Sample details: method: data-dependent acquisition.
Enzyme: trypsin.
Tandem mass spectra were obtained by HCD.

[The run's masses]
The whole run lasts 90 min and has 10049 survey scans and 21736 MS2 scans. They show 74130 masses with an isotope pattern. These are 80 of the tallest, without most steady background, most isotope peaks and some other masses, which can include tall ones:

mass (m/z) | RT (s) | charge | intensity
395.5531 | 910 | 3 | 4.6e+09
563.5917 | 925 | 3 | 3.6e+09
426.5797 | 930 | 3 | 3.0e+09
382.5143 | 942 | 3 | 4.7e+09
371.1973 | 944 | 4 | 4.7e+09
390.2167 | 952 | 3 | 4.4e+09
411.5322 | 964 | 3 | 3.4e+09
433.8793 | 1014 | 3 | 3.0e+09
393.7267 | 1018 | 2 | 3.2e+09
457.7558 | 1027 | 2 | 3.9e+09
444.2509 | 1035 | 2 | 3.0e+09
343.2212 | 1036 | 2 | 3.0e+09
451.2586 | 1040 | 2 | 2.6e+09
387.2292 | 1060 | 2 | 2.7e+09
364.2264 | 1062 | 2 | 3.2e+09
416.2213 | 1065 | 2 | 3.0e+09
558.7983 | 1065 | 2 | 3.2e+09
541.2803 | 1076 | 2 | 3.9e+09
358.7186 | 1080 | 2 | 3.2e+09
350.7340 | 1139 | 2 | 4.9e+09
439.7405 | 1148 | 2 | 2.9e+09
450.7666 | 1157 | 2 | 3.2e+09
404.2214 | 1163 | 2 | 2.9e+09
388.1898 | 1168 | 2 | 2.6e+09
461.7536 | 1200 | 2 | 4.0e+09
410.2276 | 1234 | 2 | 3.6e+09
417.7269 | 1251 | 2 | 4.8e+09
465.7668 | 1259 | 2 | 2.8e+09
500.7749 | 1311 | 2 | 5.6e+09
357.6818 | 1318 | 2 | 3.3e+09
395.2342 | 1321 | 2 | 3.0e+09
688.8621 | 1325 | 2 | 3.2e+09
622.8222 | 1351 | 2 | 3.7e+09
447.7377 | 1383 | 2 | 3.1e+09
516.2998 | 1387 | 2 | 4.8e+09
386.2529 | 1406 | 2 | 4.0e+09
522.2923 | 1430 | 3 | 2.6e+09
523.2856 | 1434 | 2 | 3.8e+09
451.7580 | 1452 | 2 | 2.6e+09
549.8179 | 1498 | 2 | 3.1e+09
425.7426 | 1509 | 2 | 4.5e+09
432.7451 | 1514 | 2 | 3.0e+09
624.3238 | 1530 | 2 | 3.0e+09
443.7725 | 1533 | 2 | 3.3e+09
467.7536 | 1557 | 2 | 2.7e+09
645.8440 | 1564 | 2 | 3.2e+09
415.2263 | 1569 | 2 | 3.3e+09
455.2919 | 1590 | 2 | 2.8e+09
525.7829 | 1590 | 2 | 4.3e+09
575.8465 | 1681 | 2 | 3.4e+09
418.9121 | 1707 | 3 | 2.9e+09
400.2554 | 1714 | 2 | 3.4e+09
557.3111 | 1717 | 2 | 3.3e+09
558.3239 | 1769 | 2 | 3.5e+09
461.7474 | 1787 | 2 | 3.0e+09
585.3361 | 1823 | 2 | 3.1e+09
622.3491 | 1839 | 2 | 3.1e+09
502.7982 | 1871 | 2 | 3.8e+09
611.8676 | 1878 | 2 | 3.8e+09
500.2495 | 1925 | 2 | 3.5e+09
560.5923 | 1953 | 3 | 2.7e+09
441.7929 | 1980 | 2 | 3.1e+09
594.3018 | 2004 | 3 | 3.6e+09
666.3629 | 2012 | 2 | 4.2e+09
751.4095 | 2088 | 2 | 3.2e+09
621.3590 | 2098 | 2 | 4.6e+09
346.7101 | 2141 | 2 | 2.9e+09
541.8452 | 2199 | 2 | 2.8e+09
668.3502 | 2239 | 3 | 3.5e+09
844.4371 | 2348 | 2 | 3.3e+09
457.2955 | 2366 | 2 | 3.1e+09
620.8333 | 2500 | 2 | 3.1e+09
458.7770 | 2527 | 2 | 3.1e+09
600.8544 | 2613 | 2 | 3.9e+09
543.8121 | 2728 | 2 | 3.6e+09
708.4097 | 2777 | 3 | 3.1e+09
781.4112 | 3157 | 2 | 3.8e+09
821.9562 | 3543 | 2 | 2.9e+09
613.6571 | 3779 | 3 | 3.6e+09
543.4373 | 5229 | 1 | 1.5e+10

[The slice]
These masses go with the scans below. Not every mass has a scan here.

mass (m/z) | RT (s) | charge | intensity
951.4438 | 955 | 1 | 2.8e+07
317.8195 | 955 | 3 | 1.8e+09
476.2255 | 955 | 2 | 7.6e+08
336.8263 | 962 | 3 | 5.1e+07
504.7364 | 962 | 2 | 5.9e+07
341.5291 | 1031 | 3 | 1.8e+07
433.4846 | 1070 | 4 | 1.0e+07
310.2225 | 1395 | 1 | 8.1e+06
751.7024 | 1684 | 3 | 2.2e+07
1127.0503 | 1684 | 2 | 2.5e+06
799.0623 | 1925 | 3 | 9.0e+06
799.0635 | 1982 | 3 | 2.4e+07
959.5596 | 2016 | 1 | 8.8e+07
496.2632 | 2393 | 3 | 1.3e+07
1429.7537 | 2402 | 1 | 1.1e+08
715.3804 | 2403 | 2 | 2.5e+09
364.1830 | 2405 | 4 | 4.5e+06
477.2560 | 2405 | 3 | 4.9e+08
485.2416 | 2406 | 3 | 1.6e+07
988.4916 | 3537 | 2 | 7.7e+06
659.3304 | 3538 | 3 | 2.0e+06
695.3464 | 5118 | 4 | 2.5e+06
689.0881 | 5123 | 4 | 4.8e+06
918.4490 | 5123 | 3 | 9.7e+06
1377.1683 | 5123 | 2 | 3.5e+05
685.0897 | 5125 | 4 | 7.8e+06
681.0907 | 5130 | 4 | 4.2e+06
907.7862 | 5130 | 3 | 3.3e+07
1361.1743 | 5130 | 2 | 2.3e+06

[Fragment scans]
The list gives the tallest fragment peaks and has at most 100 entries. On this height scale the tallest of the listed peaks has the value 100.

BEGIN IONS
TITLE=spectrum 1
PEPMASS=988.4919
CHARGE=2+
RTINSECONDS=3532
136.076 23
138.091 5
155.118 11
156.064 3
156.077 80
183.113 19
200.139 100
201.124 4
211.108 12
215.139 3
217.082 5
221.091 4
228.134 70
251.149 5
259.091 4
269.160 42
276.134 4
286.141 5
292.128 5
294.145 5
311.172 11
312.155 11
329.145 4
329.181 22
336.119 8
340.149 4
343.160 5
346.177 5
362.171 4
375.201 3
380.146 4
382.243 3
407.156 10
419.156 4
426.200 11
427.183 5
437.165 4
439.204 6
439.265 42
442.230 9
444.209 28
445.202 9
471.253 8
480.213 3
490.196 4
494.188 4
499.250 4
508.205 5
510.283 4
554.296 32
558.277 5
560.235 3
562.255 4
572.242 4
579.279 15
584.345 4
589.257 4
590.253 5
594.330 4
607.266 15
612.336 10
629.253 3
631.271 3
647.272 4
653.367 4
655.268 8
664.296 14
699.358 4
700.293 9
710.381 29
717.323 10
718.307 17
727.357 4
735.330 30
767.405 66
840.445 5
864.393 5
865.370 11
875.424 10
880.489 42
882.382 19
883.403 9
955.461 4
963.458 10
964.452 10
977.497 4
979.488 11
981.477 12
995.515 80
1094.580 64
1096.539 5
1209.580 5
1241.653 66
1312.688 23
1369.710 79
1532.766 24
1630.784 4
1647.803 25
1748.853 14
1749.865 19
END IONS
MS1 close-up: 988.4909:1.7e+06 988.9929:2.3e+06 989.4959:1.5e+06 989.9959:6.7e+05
Best candidate: NLTDYGAFVDLGGVDGLLH
Certainty: 99%
Annotation: 136.076 (imm Y); 156.077 (y1); 200.139 (a2); 211.108 (b2-NH3); 215.139 (internal LT); 217.082 (internal TD); 221.091 (internal YG); 228.134 (b2); 251.149 (y2-H2O); 269.160 (y2); 276.134 (internal GAF); 286.141 (internal DLG); 292.128 (internal YGA); 311.172 (b3-H2O); 312.155 (b3-NH3); 329.145 (internal GGVD); 329.181 (b3); 336.119 (internal DYG); 343.160 (internal DLGG); 362.171 (internal FVD); 375.201 (internal GAFV); 380.146 (internal TDY); 382.243 (y3); 407.156 (internal DYGA); 426.200 (b4-H2O); 427.183 (b4-NH3); 437.165 (internal TDYG); 439.265 (y4); 444.209 (b4); 554.296 (y5); 579.279 (a5); 589.257 (b5-H2O); 590.253 (b5-NH3); 607.266 (b5); 647.272 (b6-NH3); 653.367 (y6); 664.296 (b6); 710.381 (y7); 717.323 (b7-H2O); 718.307 (b7-NH3); 735.330 (b7); 767.405 (y8); 864.393 (b8-H2O); 865.370 (b8-NH3); 880.489 (y9); 963.458 (b9-H2O); 964.452 (b9-NH3); 977.497 (y10-H2O); 979.488 (precursor-H2O 2+); 981.477 (b9); 995.515 (y10); 1094.580 (y11); 1209.580 (b11); 1241.653 (y12); 1312.688 (y13); 1369.710 (y14); 1532.766 (y15); 1647.803 (y16); 1748.853 (y17); 1749.865 (y17 isotope)

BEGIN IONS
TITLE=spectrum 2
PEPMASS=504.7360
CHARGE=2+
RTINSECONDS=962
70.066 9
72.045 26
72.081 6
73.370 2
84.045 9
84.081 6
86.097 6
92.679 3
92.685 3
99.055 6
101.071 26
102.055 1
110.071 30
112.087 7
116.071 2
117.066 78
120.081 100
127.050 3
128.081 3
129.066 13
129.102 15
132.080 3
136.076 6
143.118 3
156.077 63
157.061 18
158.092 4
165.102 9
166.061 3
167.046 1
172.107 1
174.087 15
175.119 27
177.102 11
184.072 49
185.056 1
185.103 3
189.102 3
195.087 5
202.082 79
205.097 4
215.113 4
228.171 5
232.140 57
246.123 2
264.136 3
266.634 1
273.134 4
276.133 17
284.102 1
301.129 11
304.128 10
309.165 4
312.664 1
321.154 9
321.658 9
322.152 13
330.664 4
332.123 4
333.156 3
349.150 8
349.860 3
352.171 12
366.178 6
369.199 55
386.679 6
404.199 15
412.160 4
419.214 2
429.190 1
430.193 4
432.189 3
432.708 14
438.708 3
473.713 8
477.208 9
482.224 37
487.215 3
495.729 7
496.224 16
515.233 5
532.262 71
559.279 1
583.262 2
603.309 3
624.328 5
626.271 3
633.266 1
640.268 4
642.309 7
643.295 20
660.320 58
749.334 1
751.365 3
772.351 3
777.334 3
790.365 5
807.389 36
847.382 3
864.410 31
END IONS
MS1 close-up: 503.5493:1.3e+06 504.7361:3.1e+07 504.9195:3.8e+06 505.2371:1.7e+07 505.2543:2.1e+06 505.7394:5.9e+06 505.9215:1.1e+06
Best candidate: (cam)-SGFQYHGR
Certainty: 90%
Annotation: 84.045 (imm Q-NH3); 101.071 (imm Q); 110.071 (imm H); 112.087 (imm R-NH3); 117.066 (a1); 120.081 (imm F); 136.076 (imm Y); 158.092 (y1-NH3); 174.087 (a2); 175.119 (y1); 177.102 (internal GF-CO); 184.072 (b2-H2O); 195.087 (internal HG); 202.082 (b2); 205.097 (internal GF); 215.113 (y2-NH3); 232.140 (y2); 266.634 (y4 2+); 273.134 (internal YH-CO); 276.133 (internal FQ); 301.129 (internal YH); 321.154 (a3); 322.152 (y5-NH3 2+); 330.664 (y5 2+); 333.156 (internal GFQ); 349.150 (b3); 352.171 (y3-NH3); 369.199 (y3); 404.199 (y6 2+); 429.190 (internal QYH); 432.708 (y7 2+); 477.208 (b4); 495.729 (precursor-H2O 2+); 496.224 (precursor-NH3 2+); 515.233 (y4-NH3); 532.262 (y4); 640.268 (b5); 643.295 (y5-NH3); 660.320 (y5); 749.334 (a6); 777.334 (b6); 790.365 (y6-NH3); 807.389 (y6); 847.382 (y7-NH3); 864.410 (y7)

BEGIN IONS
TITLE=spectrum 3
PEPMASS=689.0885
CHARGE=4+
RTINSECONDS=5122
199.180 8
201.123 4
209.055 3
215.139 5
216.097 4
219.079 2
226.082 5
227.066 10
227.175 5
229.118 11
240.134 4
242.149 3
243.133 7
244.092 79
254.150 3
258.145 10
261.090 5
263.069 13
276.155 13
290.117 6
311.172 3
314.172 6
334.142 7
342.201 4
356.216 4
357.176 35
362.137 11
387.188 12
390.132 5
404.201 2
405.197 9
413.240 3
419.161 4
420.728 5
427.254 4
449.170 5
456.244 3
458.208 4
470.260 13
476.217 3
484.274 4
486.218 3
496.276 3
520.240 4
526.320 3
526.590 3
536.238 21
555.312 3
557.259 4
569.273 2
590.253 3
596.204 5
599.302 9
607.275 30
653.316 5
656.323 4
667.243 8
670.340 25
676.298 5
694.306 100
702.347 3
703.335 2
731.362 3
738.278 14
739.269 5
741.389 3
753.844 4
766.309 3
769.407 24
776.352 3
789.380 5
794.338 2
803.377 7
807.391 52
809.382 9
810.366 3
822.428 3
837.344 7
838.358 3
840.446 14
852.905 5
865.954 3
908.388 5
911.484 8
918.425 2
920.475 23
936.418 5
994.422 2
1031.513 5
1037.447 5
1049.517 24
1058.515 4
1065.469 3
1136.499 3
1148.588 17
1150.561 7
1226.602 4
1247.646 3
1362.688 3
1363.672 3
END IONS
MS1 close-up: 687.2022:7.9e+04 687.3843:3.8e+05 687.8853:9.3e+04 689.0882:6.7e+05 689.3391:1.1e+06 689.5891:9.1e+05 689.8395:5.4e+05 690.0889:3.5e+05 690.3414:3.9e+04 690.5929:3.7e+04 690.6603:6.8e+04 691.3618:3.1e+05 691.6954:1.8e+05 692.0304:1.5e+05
Best candidate: DQIIEAVAAM(ox)SVM(ox)DVVELISAMEEK
Certainty: 99%
Annotation: 199.180 (internal II-CO); 201.123 (internal IS); 215.139 (internal IE-CO); 216.097 (a2); 219.079 (internal AM(ox)); 226.082 (b2-H2O); 227.066 (b2-NH3); 227.175 (internal II); 229.118 (internal VE); 242.149 (internal QI); 243.133 (internal IE); 244.092 (b2); 258.145 (y2-H2O); 261.090 (internal ME); 263.069 (internal M(ox)D); 276.155 (y2); 290.117 (internal AAM(ox)); 314.172 (internal IEA); 334.142 (internal M(ox)SV); 342.201 (internal VEL); 356.216 (internal IIE); 357.176 (b3); 362.137 (internal VM(ox)D); 387.188 (y3-H2O); 390.132 (internal MEE); 404.201 (y7 2+); 405.197 (y3); 413.240 (internal IEAV); 419.161 (internal SAME); 427.254 (internal IIEA); 449.170 (internal SVM(ox)D); 470.260 (b4); 484.274 (internal QIIE); 536.238 (y4); 590.253 (y5-NH3); 599.302 (b5); 607.275 (y5); 653.316 (b6-NH3); 670.340 (b6); 676.298 (y6-H2O); 694.306 (y6); 769.407 (b7); 789.380 (y7-H2O); 807.391 (y7); 822.428 (b8-H2O); 840.446 (b8); 911.484 (b9); 920.475 (y8); 1031.513 (y9-H2O); 1049.517 (y9); 1058.515 (b10); 1148.588 (y10); 1226.602 (b12-H2O); 1247.646 (y11); 1362.688 (y12)

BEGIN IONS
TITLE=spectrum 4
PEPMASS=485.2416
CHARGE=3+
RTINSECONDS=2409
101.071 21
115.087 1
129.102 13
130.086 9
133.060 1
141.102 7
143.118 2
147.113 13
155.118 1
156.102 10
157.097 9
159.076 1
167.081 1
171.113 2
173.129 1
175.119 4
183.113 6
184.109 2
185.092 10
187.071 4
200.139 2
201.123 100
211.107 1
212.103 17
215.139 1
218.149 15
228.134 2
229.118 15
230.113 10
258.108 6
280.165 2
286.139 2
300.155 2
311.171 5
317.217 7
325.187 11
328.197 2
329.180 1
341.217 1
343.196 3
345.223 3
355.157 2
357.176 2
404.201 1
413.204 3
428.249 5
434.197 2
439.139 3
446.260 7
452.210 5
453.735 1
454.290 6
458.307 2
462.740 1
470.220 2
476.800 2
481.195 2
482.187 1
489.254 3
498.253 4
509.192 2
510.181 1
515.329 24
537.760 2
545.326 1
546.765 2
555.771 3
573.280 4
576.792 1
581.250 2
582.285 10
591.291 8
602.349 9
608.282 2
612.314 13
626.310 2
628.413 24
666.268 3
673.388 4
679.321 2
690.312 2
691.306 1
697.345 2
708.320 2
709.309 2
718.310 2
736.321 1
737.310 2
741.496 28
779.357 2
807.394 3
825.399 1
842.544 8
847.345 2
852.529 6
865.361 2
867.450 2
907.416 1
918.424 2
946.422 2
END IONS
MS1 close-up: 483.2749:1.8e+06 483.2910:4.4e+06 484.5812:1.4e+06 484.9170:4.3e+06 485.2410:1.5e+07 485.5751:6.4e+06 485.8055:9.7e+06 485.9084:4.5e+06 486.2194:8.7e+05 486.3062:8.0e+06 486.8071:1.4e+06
Best candidate: DIADAVTAAGVEVAK, carrying an aluminium ion in place of three protons (+23.958 Da) at an undetermined site
Certainty: 90%
Annotation: 129.102 (y1-H2O); 130.086 (y1-NH3); 147.113 (y1); 200.139 (y2-H2O); 201.123 (a2); 211.107 (b2-H2O); 218.149 (y2); 228.134 (internal AGV); 229.118 (b2); 286.139 (internal GVE); 300.155 (b3); 317.217 (y3); 343.196 (internal AVTA); 357.176 (internal AGVE); 428.249 (y4-H2O); 439.139 (b4); 446.260 (y4); 510.181 (b5); 545.326 (y5); 602.349 (y6); 673.388 (y7)

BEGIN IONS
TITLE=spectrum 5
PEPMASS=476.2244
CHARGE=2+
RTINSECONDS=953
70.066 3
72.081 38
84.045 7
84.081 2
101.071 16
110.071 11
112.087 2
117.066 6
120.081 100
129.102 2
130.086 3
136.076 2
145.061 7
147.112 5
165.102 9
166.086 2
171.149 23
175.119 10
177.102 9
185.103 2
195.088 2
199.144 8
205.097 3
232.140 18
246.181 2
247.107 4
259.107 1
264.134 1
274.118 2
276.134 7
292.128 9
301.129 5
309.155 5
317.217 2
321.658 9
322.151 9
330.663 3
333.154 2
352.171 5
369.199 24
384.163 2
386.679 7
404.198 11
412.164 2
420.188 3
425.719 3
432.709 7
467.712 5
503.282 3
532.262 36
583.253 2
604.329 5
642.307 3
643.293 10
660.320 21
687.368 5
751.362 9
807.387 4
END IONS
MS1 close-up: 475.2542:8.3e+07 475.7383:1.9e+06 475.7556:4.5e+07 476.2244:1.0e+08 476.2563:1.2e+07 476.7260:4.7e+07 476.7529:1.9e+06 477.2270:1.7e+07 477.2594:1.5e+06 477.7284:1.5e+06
Against scan 2, this peptide measures about 57.02 Da lighter. The peaks in common include that scan's y2, y3, y4, y5, y5 2+, y6, y6 2+ and y7 2+. Moved by the same mass: scan 2's b2 to 145.061, b3 to 292.128, b4 to 420.188, b5 to 583.253.
Best candidate: SGFQYHGR
Certainty: 99%
Annotation: 84.045 (imm Q-NH3); 101.071 (imm Q); 110.071 (imm H); 112.087 (imm R-NH3); 117.066 (a2); 120.081 (imm F); 136.076 (imm Y); 145.061 (b2); 175.119 (y1); 177.102 (internal GF-CO); 195.088 (internal HG); 205.097 (internal GF); 232.140 (y2); 264.134 (a3); 274.118 (b3-H2O); 276.134 (internal FQ); 292.128 (b3); 301.129 (internal YH); 322.151 (y5-NH3 2+); 330.663 (y5 2+); 333.154 (internal GFQ); 352.171 (y3-NH3); 369.199 (y3); 404.198 (y6 2+); 420.188 (b4); 432.709 (y7 2+); 467.712 (precursor-NH3 2+); 532.262 (y4); 583.253 (b5); 643.293 (y5-NH3); 660.320 (y5); 807.387 (y6)
Likely interfering peptide: VVM(ox)TADAVK (2+), giving 147.112 (y1); 199.144 (b2); 246.181 (y2); 317.217 (y3); 503.282 (y5); 604.329 (y6); 751.362 (y7)

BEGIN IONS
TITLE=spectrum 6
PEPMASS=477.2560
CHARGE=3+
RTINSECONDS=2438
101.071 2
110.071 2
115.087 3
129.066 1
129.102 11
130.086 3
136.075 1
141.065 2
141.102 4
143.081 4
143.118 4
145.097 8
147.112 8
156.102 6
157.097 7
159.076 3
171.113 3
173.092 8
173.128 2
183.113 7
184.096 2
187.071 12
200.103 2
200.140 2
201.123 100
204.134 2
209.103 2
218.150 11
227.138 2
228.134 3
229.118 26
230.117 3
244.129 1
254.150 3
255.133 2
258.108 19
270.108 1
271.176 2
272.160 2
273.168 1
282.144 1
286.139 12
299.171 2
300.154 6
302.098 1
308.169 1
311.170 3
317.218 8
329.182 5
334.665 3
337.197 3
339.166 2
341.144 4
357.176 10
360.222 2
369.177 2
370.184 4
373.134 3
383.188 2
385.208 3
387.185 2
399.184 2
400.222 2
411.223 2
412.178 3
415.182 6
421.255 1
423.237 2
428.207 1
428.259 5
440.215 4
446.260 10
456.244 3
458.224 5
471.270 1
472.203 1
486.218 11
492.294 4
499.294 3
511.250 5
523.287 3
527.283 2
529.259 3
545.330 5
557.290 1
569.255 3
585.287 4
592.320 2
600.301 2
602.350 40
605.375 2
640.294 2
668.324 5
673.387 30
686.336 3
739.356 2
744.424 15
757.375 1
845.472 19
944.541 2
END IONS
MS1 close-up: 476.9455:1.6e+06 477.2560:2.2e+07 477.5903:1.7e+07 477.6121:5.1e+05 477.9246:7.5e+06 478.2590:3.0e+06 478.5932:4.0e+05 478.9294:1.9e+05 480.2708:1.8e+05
Relative to scan 4, the neutral mass is about 23.96 Da lighter. Recurring here: that scan's b3, y1, y2, y3, y4, y5, y6 and y7. Moved by the same mass: scan 4's b4 to 415.182, b5 to 486.218.
Best candidate: DIADAVTAAGVEVAK
Certainty: 99%
Annotation: 101.071 (internal AG-CO); 115.087 (internal AA-CO); 129.066 (internal AG); 129.102 (y1-H2O); 130.086 (y1-NH3); 143.081 (internal AA); 143.118 (internal AV-CO); 145.097 (internal TA-CO); 147.112 (y1); 157.097 (internal GV); 159.076 (internal AD-CO); 171.113 (internal AV); 173.092 (internal TA); 187.071 (internal AD); 200.103 (internal AAG); 200.140 (y2-H2O); 201.123 (a2); 218.150 (y2); 228.134 (internal AGV); 229.118 (b2); 244.129 (internal TAA); 258.108 (internal ADA); 272.160 (a3); 273.168 (y5 2+); 282.144 (b3-H2O); 286.139 (internal DAV); 299.171 (internal AAGV); 300.154 (b3); 317.218 (y3); 337.197 (y7 2+); 357.176 (internal ADAV); 385.208 (internal GVEV); 387.185 (a4); 415.182 (b4); 423.237 (y9 2+); 446.260 (y4); 458.224 (a5); 486.218 (b5); 545.330 (y5); 557.290 (y12-NH3 2+); 585.287 (b6); 592.320 (y13-H2O 2+); 602.350 (y6); 668.324 (b7-H2O); 673.387 (y7); 686.336 (b7); 739.356 (b8-H2O); 744.424 (y8); 757.375 (b8); 845.472 (y9); 944.541 (y10)

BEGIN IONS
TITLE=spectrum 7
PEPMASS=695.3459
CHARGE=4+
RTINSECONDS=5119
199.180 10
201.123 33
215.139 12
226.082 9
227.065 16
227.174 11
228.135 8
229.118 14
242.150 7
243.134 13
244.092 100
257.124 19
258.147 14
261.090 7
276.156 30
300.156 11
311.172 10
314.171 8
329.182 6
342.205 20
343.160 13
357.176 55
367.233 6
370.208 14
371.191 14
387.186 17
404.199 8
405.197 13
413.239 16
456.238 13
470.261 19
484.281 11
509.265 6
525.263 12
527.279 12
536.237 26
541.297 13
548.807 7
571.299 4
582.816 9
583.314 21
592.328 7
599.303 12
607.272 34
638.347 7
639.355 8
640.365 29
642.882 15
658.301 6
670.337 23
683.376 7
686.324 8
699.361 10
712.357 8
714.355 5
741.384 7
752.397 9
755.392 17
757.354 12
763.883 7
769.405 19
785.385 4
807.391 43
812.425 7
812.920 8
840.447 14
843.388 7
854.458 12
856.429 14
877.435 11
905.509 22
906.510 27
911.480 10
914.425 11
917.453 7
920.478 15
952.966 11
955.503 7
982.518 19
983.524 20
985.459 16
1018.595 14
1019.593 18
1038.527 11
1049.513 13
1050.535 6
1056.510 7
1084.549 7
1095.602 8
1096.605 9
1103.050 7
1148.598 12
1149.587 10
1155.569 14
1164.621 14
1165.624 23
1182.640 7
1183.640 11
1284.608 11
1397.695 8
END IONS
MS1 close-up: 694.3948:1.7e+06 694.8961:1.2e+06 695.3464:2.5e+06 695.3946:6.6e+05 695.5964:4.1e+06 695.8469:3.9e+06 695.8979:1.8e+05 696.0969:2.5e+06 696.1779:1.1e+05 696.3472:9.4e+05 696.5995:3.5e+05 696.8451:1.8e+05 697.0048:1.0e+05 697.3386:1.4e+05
Best candidate: not identified

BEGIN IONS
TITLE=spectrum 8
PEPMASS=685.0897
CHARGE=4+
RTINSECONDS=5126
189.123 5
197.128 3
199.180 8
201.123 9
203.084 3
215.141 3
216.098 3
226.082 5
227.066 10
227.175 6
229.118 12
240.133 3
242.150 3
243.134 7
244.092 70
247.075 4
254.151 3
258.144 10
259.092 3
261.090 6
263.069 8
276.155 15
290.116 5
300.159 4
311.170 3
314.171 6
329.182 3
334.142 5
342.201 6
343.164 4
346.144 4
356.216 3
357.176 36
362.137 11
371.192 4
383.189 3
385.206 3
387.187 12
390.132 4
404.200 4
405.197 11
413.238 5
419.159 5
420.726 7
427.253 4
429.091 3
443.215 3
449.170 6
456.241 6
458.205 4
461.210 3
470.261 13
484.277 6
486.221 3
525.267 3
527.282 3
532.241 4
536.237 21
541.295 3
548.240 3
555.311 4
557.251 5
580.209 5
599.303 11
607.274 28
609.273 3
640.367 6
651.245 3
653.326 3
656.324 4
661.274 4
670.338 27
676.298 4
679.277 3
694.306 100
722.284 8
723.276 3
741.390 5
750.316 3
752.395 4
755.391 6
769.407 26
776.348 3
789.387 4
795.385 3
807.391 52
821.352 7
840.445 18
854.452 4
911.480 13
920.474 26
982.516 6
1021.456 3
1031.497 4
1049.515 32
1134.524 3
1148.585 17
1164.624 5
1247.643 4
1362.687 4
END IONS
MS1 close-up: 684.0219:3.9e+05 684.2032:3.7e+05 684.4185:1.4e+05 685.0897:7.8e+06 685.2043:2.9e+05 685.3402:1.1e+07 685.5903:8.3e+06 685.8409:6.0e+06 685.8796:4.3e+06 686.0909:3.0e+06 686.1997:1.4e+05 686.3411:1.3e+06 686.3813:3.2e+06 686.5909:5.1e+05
Against scan 3, this peptide measures about 16.00 Da lighter. Recurring here: that scan's y6, y7, y7 2+, y8, y9, y10, y11 and y12.
Best candidate: DQIIEAVAAM(ox)SVMDVVELISAMEEK
Certainty: 55%
Alternative assignments: DQIIEAVAAMSVM(ox)DVVELISAMEEK (45%)
Annotation for the leading candidate: 199.180 (internal II-CO); 201.123 (internal IS); 203.084 (internal AM); 216.098 (a2); 226.082 (b2-H2O); 227.066 (b2-NH3); 227.175 (internal II); 242.150 (internal QI); 243.134 (internal IE); 244.092 (b2); 247.075 (internal MD); 258.144 (y2-H2O); 259.092 (internal EE); 261.090 (internal ME); 276.155 (y2); 290.116 (internal AAM(ox)); 314.171 (internal IEA); 329.182 (a3); 334.142 (internal M(ox)SV); 346.144 (internal VMD); 356.216 (internal IIE); 357.176 (b3); 371.192 (internal EAVA); 387.187 (y3-H2O); 390.132 (internal MEE); 404.200 (y7 2+); 405.197 (y3); 419.159 (internal SAME); 427.253 (internal IIEA); 443.215 (internal DVVE); 470.261 (b4); 525.267 (y9 2+); 536.237 (y4); 599.303 (b5); 607.274 (y5); 670.338 (b6); 676.298 (y6-H2O); 694.306 (y6); 769.407 (b7); 789.387 (y7-H2O); 807.391 (y7); 840.445 (b8); 911.480 (b9); 920.474 (y8); 1031.497 (y9-H2O); 1049.515 (y9); 1148.585 (y10); 1247.643 (y11); 1362.687 (y12)
Likely interfering peptide: LDLAAGVDVQISLG (2+), giving 189.123 (y2); 229.118 (b2); 342.201 (b3); 413.238 (b4); 484.277 (b5); 541.295 (b6); 640.367 (b7); 755.391 (b8); 982.516 (b10)

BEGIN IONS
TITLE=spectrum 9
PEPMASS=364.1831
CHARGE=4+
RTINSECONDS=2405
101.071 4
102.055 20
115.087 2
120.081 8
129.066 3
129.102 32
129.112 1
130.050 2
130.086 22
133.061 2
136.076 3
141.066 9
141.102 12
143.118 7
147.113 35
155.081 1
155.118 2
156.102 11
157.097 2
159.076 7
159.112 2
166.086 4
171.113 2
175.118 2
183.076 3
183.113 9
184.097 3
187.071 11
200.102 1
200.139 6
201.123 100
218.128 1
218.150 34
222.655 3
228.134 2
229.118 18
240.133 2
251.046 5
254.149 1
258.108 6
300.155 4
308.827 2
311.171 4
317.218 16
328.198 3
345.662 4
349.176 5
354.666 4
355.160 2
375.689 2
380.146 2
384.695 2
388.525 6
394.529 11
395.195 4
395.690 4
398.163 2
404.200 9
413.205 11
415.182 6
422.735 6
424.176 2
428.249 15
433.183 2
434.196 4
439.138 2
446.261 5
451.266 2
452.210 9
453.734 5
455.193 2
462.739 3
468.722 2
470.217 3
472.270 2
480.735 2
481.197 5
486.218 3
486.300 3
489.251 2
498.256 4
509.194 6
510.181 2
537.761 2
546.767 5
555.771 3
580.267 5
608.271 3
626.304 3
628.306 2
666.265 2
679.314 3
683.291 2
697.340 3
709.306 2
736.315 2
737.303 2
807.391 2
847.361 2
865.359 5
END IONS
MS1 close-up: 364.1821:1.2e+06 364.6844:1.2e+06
The same neutral mass as scan 4, in a different charge state and at about the same time. A modification may sit on another residue here, which would move the fragments between the two sites. Shared peaks include scan 4's b2, b3, y1, y2 and y3.
Best candidate: DIADAVTAAGVEVAK with an aluminium ion in place of three protons (+23.958 Da) (unlocalised)
Certainty: 90%
Annotation: 101.071 (internal AG-CO); 129.066 (internal AG); 129.102 (y1-H2O); 130.086 (y1-NH3); 143.118 (internal AV-CO); 147.113 (y1); 157.097 (internal GV); 159.076 (internal AD-CO); 159.112 (y3 2+); 171.113 (internal AV); 187.071 (internal AD); 200.102 (internal AAG); 200.139 (y2-H2O); 201.123 (a2); 218.150 (y2); 228.134 (internal AGV); 229.118 (b2); 258.108 (internal ADA); 300.155 (b3); 317.218 (y3); 349.176 (y7 2+); 375.689 (y8-H2O 2+); 384.695 (y8 2+); 415.182 (b4); 452.210 (y4-H2O); 470.217 (y4); 486.218 (b5); 626.304 (y6); 697.340 (y7)

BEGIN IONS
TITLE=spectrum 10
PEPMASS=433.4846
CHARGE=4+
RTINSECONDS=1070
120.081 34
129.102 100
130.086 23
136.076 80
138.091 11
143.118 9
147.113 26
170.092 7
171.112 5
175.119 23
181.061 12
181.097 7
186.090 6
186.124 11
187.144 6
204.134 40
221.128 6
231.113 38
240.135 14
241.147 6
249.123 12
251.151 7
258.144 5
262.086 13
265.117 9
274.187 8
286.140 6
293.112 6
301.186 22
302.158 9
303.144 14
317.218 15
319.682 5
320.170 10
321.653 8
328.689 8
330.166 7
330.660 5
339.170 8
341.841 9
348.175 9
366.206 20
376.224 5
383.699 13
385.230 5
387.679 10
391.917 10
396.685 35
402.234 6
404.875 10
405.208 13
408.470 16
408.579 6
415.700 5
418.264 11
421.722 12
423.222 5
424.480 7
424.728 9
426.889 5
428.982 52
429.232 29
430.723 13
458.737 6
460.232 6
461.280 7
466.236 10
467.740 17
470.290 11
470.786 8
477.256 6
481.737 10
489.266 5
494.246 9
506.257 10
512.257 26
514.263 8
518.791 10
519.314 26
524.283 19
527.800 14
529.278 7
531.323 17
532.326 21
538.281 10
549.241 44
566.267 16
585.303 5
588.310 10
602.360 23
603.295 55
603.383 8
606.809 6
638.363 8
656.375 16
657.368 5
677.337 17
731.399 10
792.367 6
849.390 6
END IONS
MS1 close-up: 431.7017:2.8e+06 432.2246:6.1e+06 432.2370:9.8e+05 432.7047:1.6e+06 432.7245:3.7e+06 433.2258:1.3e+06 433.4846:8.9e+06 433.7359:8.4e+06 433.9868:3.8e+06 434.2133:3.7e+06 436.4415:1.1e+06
Best candidate: YRNDKN(deam)GIIHTTIGK
Certainty: 99%
Annotation: 129.102 (y1-H2O); 130.086 (y1-NH3); 136.076 (imm Y); 143.118 (internal GI-CO); 147.113 (y1); 171.112 (internal GI); 186.124 (y2-H2O); 204.134 (y2); 251.151 (internal IH); 286.140 (internal N(deam)GI); 302.158 (b2-H2O); 303.144 (b2-NH3); 317.218 (y3); 319.682 (y6-H2O 2+); 320.170 (b2); 328.689 (y6 2+); 330.166 (b5-H2O 2+); 330.660 (b5-NH3 2+); 339.170 (b5 2+); 376.224 (y7-H2O 2+); 385.230 (y7 2+); 387.679 (b6-H2O 2+); 396.685 (b6 2+); 404.875 (b10 3+); 405.208 (b10 3+ isotope); 418.264 (y4); 428.982 (precursor-H2O 4+); 429.232 (precursor-NH3 4+); 461.280 (y9-H2O 2+); 470.290 (y9 2+); 481.737 (b8 2+); 518.791 (y10-H2O 2+); 519.314 (y5); 527.800 (y10 2+); 529.278 (b9-H2O 2+); 538.281 (b9 2+); 549.241 (b4); 606.809 (b10 2+); 638.363 (y6-H2O); 656.375 (y6); 677.337 (b5); 792.367 (b6); 849.390 (b7)

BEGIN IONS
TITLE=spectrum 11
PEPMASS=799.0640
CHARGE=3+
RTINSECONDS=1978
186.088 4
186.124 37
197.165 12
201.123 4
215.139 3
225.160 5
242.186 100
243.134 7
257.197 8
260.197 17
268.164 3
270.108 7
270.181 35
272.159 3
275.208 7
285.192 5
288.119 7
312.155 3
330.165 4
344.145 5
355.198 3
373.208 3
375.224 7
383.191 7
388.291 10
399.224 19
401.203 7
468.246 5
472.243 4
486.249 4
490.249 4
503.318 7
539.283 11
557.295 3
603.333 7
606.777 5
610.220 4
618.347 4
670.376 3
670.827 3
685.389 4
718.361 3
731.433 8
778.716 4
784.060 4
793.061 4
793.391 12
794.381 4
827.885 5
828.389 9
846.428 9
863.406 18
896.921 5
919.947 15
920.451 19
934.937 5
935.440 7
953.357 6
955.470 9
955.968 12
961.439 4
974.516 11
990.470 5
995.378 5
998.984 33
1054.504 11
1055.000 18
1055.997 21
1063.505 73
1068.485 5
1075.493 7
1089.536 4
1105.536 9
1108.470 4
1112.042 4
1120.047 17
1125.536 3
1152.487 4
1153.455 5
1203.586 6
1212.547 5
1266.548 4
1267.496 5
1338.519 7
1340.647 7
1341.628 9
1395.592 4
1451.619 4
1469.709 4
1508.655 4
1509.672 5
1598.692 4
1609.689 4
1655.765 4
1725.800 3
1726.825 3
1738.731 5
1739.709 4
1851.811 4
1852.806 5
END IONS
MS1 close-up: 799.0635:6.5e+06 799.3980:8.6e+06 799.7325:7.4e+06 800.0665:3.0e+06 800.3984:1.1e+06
Best candidate: K(cam)VLESAIANAEHNDGADIDDLK
Certainty: 50%
Alternative assignments: (cam)-KVLESAIANAEHNDGADIDDLK (40%)
Annotation for the leading candidate: 242.186 (y2-H2O); 257.197 (a2); 260.197 (y2); 268.164 (b2-NH3); 285.192 (b2); 375.224 (y3); 472.243 (y4-H2O); 490.249 (y4); 603.333 (y5); 606.777 (y11 2+); 685.389 (b6); 718.361 (y6); 793.061 (precursor-H2O 3+); 793.391 (precursor-NH3 3+); 846.428 (y8); 896.921 (b17 2+); 934.937 (y18 2+); 935.440 (y18 2+ isotope); 961.439 (y9); 1055.997 (y20 2+); 1068.485 (b20 2+); 1075.493 (y10); 1105.536 (y21 2+); 1212.547 (y11); 1395.592 (y13-NH3); 1508.655 (y14-H2O); 1851.811 (y18-NH3); 1852.806 (y18-NH3 isotope)

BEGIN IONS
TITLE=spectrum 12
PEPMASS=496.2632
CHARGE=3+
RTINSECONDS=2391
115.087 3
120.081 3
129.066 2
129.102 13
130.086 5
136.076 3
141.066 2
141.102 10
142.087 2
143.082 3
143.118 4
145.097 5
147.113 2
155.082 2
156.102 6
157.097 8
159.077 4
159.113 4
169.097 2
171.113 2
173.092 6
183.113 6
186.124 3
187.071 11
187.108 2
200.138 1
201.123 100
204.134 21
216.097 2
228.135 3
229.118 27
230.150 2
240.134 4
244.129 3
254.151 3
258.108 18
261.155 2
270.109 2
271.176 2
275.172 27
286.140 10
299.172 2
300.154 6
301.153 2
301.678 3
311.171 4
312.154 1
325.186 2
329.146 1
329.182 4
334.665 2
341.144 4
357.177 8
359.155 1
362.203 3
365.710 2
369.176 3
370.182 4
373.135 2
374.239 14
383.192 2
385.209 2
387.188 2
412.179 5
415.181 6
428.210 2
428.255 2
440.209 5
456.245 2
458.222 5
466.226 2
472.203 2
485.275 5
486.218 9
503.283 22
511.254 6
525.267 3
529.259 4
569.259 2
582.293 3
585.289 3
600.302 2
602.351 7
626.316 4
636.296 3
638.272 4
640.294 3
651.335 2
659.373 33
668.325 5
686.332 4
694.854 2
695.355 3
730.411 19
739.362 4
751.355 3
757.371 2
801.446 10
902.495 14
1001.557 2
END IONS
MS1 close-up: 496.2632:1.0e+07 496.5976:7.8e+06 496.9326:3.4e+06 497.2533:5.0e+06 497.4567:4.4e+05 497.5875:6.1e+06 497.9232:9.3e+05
Relative to scan 6, this peptide measures about 57.02 Da heavier. Recurring here: scan 6's b2, b3, b4, b5, b6, b7 and b8. Moved by the same mass: that scan's y1 to 204.134, y2 to 275.172, y3 to 374.239, y4 to 503.283, y5 to 602.351.
Best candidate: DIADAVTAAGVEVAK(cam)
Certainty: 65%
Alternative assignments: something unlisted (35%)
Annotation: 115.087 (internal AA-CO); 129.066 (internal AG); 129.102 (internal GV-CO); 143.082 (internal AA); 143.118 (internal AV-CO); 145.097 (internal TA-CO); 155.082 (internal TA-H2O); 157.097 (internal GV); 159.077 (internal AD-CO); 171.113 (internal AV); 173.092 (internal TA); 186.124 (y1-H2O); 187.071 (internal AD); 187.108 (y1-NH3); 201.123 (a2); 204.134 (y1); 228.135 (internal AGV); 229.118 (b2); 244.129 (internal TAA); 258.108 (internal ADA); 275.172 (y2); 286.140 (internal DAV); 299.172 (internal AAGV); 300.154 (b3); 301.153 (internal TAAG); 301.678 (y5 2+); 357.177 (internal ADAV); 365.710 (y7 2+); 374.239 (y3); 385.209 (internal GVEV); 387.188 (a4); 415.181 (b4); 458.222 (a5); 485.275 (y4-H2O); 486.218 (b5); 503.283 (y4); 585.289 (b6); 602.351 (y5); 659.373 (y6); 668.325 (b7-H2O); 686.332 (b7); 730.411 (y7); 739.362 (b8-H2O); 757.371 (b8); 801.446 (y8); 902.495 (y9); 1001.557 (y10)

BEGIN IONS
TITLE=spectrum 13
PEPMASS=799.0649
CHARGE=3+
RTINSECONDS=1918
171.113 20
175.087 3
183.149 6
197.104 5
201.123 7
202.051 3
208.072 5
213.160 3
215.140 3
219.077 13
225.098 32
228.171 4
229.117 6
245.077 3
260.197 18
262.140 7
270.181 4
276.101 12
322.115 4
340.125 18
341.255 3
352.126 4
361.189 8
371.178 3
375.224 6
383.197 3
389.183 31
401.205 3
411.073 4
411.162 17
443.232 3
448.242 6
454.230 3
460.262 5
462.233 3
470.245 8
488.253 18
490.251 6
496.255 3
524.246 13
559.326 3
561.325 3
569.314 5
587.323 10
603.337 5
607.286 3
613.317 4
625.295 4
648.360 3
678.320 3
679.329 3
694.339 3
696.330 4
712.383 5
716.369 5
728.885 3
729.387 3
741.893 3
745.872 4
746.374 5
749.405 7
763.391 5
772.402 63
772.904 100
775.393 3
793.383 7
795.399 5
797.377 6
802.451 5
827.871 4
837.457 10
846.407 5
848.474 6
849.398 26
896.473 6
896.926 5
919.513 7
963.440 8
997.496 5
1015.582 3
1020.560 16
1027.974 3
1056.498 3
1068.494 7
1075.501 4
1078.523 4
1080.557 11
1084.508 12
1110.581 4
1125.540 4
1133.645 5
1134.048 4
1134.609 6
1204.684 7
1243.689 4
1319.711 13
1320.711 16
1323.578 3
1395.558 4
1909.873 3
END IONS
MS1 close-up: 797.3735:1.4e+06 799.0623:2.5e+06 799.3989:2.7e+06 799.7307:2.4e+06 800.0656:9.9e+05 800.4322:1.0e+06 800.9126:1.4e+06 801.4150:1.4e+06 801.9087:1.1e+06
Best candidate: KVLESAIANAEH(cam)NDGADIDDLK
Certainty: 50%
Alternative assignments: KVLESAIANAE(cam)HNDGADIDDLK (20%); something unlisted (30%)
Annotation for the leading candidate: 228.171 (b2); 260.197 (y2); 341.255 (b3); 375.224 (y3); 490.251 (y4); 603.337 (y5); 775.393 (b14 2+); 793.383 (precursor-NH3 3+); 827.871 (y15 2+); 846.407 (y8); 896.926 (b17 2+); 963.440 (y18 2+); 1027.974 (y19 2+); 1068.494 (b20 2+); 1075.501 (y10); 1084.508 (y20 2+); 1125.540 (y21-NH3 2+); 1134.048 (y21 2+); 1320.711 (b12)

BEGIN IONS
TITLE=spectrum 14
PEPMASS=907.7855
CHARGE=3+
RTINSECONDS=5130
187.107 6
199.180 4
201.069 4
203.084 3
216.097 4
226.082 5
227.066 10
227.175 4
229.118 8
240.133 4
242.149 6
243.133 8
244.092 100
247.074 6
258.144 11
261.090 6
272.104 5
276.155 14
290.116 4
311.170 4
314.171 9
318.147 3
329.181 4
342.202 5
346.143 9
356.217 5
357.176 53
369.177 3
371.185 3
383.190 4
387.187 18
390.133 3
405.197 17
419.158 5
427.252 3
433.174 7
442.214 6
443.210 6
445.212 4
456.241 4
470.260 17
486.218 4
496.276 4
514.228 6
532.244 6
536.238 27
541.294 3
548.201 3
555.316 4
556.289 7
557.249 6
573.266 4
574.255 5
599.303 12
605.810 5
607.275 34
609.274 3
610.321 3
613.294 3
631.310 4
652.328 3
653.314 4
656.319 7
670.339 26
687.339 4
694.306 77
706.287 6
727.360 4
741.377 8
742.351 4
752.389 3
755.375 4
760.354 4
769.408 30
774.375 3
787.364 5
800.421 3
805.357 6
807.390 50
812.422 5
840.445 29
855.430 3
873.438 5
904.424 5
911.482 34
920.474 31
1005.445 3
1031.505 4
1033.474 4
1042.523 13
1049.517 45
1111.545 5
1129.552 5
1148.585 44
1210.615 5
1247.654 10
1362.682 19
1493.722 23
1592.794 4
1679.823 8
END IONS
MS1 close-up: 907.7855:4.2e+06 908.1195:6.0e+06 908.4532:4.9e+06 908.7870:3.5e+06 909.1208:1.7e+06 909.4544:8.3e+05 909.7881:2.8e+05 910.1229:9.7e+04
Relative to scan 3, this peptide measures about 31.99 Da lighter. Recurring here: scan 3's y5, y6, y7, y8, y9, y10, y11 and y12.
Best candidate: DQIIEAVAAMSVMDVVELISAMEEK
Certainty: 99%
Annotation: 187.107 (internal SV); 199.180 (internal II-CO); 203.084 (internal AM); 216.097 (a2); 226.082 (b2-H2O); 227.066 (b2-NH3); 227.175 (internal II); 229.118 (internal VE); 242.149 (internal QI); 243.133 (internal IE); 244.092 (b2); 247.074 (internal MD); 258.144 (y2-H2O); 261.090 (internal ME); 272.104 (internal AMS-H2O); 276.155 (y2); 290.116 (internal AMS); 314.171 (internal IEA); 318.147 (internal MSV); 329.181 (a3); 342.202 (internal VEL); 346.143 (internal VMD); 356.217 (internal IIE); 357.176 (b3); 387.187 (y3-H2O); 390.133 (internal MEE); 405.197 (y3); 419.158 (internal SAME); 427.252 (internal IIEA); 433.174 (internal SVMD); 443.210 (internal DVVE); 445.212 (internal VMDV); 470.260 (b4); 536.238 (y4); 599.303 (b5); 607.275 (y5); 652.328 (b6-H2O); 653.314 (b6-NH3); 670.339 (b6); 694.306 (y6); 752.389 (b7-NH3); 769.408 (b7); 807.390 (y7); 840.445 (b8); 911.482 (b9); 920.474 (y8); 1031.505 (y9-H2O); 1042.523 (b10); 1049.517 (y9); 1111.545 (b11-H2O); 1129.552 (b11); 1148.585 (y10); 1210.615 (b12-H2O); 1247.654 (y11); 1362.682 (y12); 1493.722 (y13); 1592.794 (y14); 1679.823 (y15)

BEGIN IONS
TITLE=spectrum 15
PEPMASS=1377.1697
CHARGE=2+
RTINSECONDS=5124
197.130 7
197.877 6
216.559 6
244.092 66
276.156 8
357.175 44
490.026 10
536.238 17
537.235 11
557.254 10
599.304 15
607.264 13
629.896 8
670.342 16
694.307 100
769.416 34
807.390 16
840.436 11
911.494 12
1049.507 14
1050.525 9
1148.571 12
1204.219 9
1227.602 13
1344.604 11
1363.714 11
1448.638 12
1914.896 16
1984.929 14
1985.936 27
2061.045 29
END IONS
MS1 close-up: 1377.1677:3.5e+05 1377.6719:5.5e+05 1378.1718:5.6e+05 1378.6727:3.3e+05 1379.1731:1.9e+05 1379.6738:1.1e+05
Same neutral mass as scan 3, at another charge and at about the same time. The peaks in common include that scan's b9, y2, y4, y5, y6, y7, y9 and y10.
Best candidate: DQIIEAVAAM(ox)SVM(ox)DVVELISAMEEK
Certainty: 80%
Alternative assignments: DQIIEAVSAM(ox)SVMDVVELISAMEEK (20%)
Annotation for the leading candidate: 244.092 (b2); 276.156 (y2); 357.175 (b3); 536.238 (y4); 599.304 (b5); 607.264 (y5); 670.342 (b6); 694.307 (y6); 769.416 (b7); 807.390 (y7); 840.436 (b8); 911.494 (b9); 1049.507 (y9); 1148.571 (y10); 1227.602 (b12-NH3); 1984.929 (y18); 1985.936 (y18 isotope)

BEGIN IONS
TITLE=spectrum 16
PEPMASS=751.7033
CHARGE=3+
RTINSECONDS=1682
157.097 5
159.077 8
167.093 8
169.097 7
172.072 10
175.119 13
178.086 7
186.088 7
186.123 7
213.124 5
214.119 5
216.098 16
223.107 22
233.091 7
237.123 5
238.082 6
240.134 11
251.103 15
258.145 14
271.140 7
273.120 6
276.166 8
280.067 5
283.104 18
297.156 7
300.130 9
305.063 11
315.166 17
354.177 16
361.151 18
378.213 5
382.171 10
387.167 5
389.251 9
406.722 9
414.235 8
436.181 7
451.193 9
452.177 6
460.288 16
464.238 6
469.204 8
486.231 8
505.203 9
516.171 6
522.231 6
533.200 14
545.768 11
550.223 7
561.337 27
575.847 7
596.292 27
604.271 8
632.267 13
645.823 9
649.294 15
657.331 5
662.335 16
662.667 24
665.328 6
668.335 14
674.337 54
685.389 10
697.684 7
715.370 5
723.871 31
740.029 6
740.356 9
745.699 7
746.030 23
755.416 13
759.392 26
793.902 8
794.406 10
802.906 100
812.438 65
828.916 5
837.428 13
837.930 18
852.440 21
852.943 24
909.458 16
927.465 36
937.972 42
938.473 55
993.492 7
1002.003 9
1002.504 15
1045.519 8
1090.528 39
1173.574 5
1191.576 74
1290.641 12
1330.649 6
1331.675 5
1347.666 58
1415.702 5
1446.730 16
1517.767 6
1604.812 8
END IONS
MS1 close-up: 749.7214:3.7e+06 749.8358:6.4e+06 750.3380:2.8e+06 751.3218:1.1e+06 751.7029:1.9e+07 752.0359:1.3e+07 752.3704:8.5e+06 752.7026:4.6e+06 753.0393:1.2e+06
Best candidate: YSQGNVSAVGVTYDGH(cam)TALTR
Certainty: 90%
Annotation: 157.097 (internal VG); 159.077 (internal SA); 172.072 (internal GN); 175.119 (y1); 186.088 (internal QG); 186.123 (y3-H2O 2+); 214.119 (internal NV); 216.098 (internal SQ); 223.107 (a2); 233.091 (b2-H2O); 240.134 (internal VSA-H2O); 251.103 (b2); 258.145 (internal VSA); 271.140 (internal GNV); 273.120 (internal SQG); 276.166 (y2); 300.130 (internal QGN); 315.166 (internal SAVG); 361.151 (b3-H2O); 378.213 (y6 2+); 389.251 (y3); 406.722 (y7 2+); 436.181 (b4); 460.288 (y4); 464.238 (y8 2+); 522.231 (a5); 533.200 (b5-NH3); 545.768 (y9 2+); 550.223 (b5); 561.337 (y5); 596.292 (y10 2+); 632.267 (b6-NH3); 645.823 (y11 2+); 649.294 (b6); 665.328 (y12-H2O 2+); 668.335 (y19 3+); 674.337 (y12 2+); 723.871 (y13 2+); 745.699 (precursor-H2O 3+); 746.030 (precursor-NH3 3+); 755.416 (y6); 759.392 (y14 2+); 793.902 (y15-H2O 2+); 794.406 (y15-H2O 2+ isotope); 802.906 (y15 2+); 812.438 (y7); 852.440 (y16 2+); 852.943 (y16 2+ isotope); 909.458 (y17 2+); 927.465 (y8); 937.972 (y18 2+); 938.473 (y18 2+ isotope); 993.492 (y19-NH3 2+); 1002.003 (y19 2+); 1002.504 (y19 2+ isotope); 1045.519 (y20 2+); 1090.528 (y9); 1173.574 (y10-H2O); 1191.576 (y10); 1290.641 (y11); 1330.649 (y12-NH3); 1347.666 (y12); 1446.730 (y13); 1517.767 (y14); 1604.812 (y15)

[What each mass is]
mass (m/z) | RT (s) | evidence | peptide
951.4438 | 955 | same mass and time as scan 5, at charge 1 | SGFQYHGR
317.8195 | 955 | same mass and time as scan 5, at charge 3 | SGFQYHGR
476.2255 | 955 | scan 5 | SGFQYHGR
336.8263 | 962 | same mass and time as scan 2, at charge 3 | (cam)-SGFQYHGR
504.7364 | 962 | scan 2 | (cam)-SGFQYHGR
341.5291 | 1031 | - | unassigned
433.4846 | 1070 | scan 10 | YRNDKN(deam)GIIHTTIGK
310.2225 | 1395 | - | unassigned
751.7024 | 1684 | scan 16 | YSQGNVSAVGVTYDGH(cam)TALTR
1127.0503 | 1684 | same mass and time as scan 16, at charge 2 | YSQGNVSAVGVTYDGH(cam)TALTR
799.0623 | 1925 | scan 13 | KVLESAIANAEH(cam)NDGADIDDLK (uncertain)
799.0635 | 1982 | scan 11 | K(cam)VLESAIANAEHNDGADIDDLK (site uncertain)
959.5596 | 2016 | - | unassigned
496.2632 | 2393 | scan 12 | DIADAVTAAGVEVAK(cam) (uncertain)
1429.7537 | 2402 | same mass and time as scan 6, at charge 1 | DIADAVTAAGVEVAK
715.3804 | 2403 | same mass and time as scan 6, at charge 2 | DIADAVTAAGVEVAK
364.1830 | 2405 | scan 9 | DIADAVTAAGVEVAK, carrying an aluminium ion in place of three protons (+23.958 Da) at an undetermined site
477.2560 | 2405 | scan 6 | DIADAVTAAGVEVAK
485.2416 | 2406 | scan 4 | DIADAVTAAGVEVAK + an aluminium ion in place of three protons (+23.958 Da) (site open)
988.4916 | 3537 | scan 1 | NLTDYGAFVDLGGVDGLLH
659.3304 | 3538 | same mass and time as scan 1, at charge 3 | NLTDYGAFVDLGGVDGLLH
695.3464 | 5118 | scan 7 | unassigned
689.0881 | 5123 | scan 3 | DQIIEAVAAM(ox)SVM(ox)DVVELISAMEEK
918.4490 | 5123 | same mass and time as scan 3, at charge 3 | DQIIEAVAAM(ox)SVM(ox)DVVELISAMEEK
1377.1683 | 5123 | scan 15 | DQIIEAVAAM(ox)SVM(ox)DVVELISAMEEK (uncertain)
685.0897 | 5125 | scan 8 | DQIIEAVAAM(ox)SVMDVVELISAMEEK (site uncertain)
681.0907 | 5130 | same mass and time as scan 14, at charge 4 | DQIIEAVAAMSVMDVVELISAMEEK
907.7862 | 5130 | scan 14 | DQIIEAVAAMSVMDVVELISAMEEK
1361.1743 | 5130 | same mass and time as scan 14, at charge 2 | DQIIEAVAAMSVMDVVELISAMEEK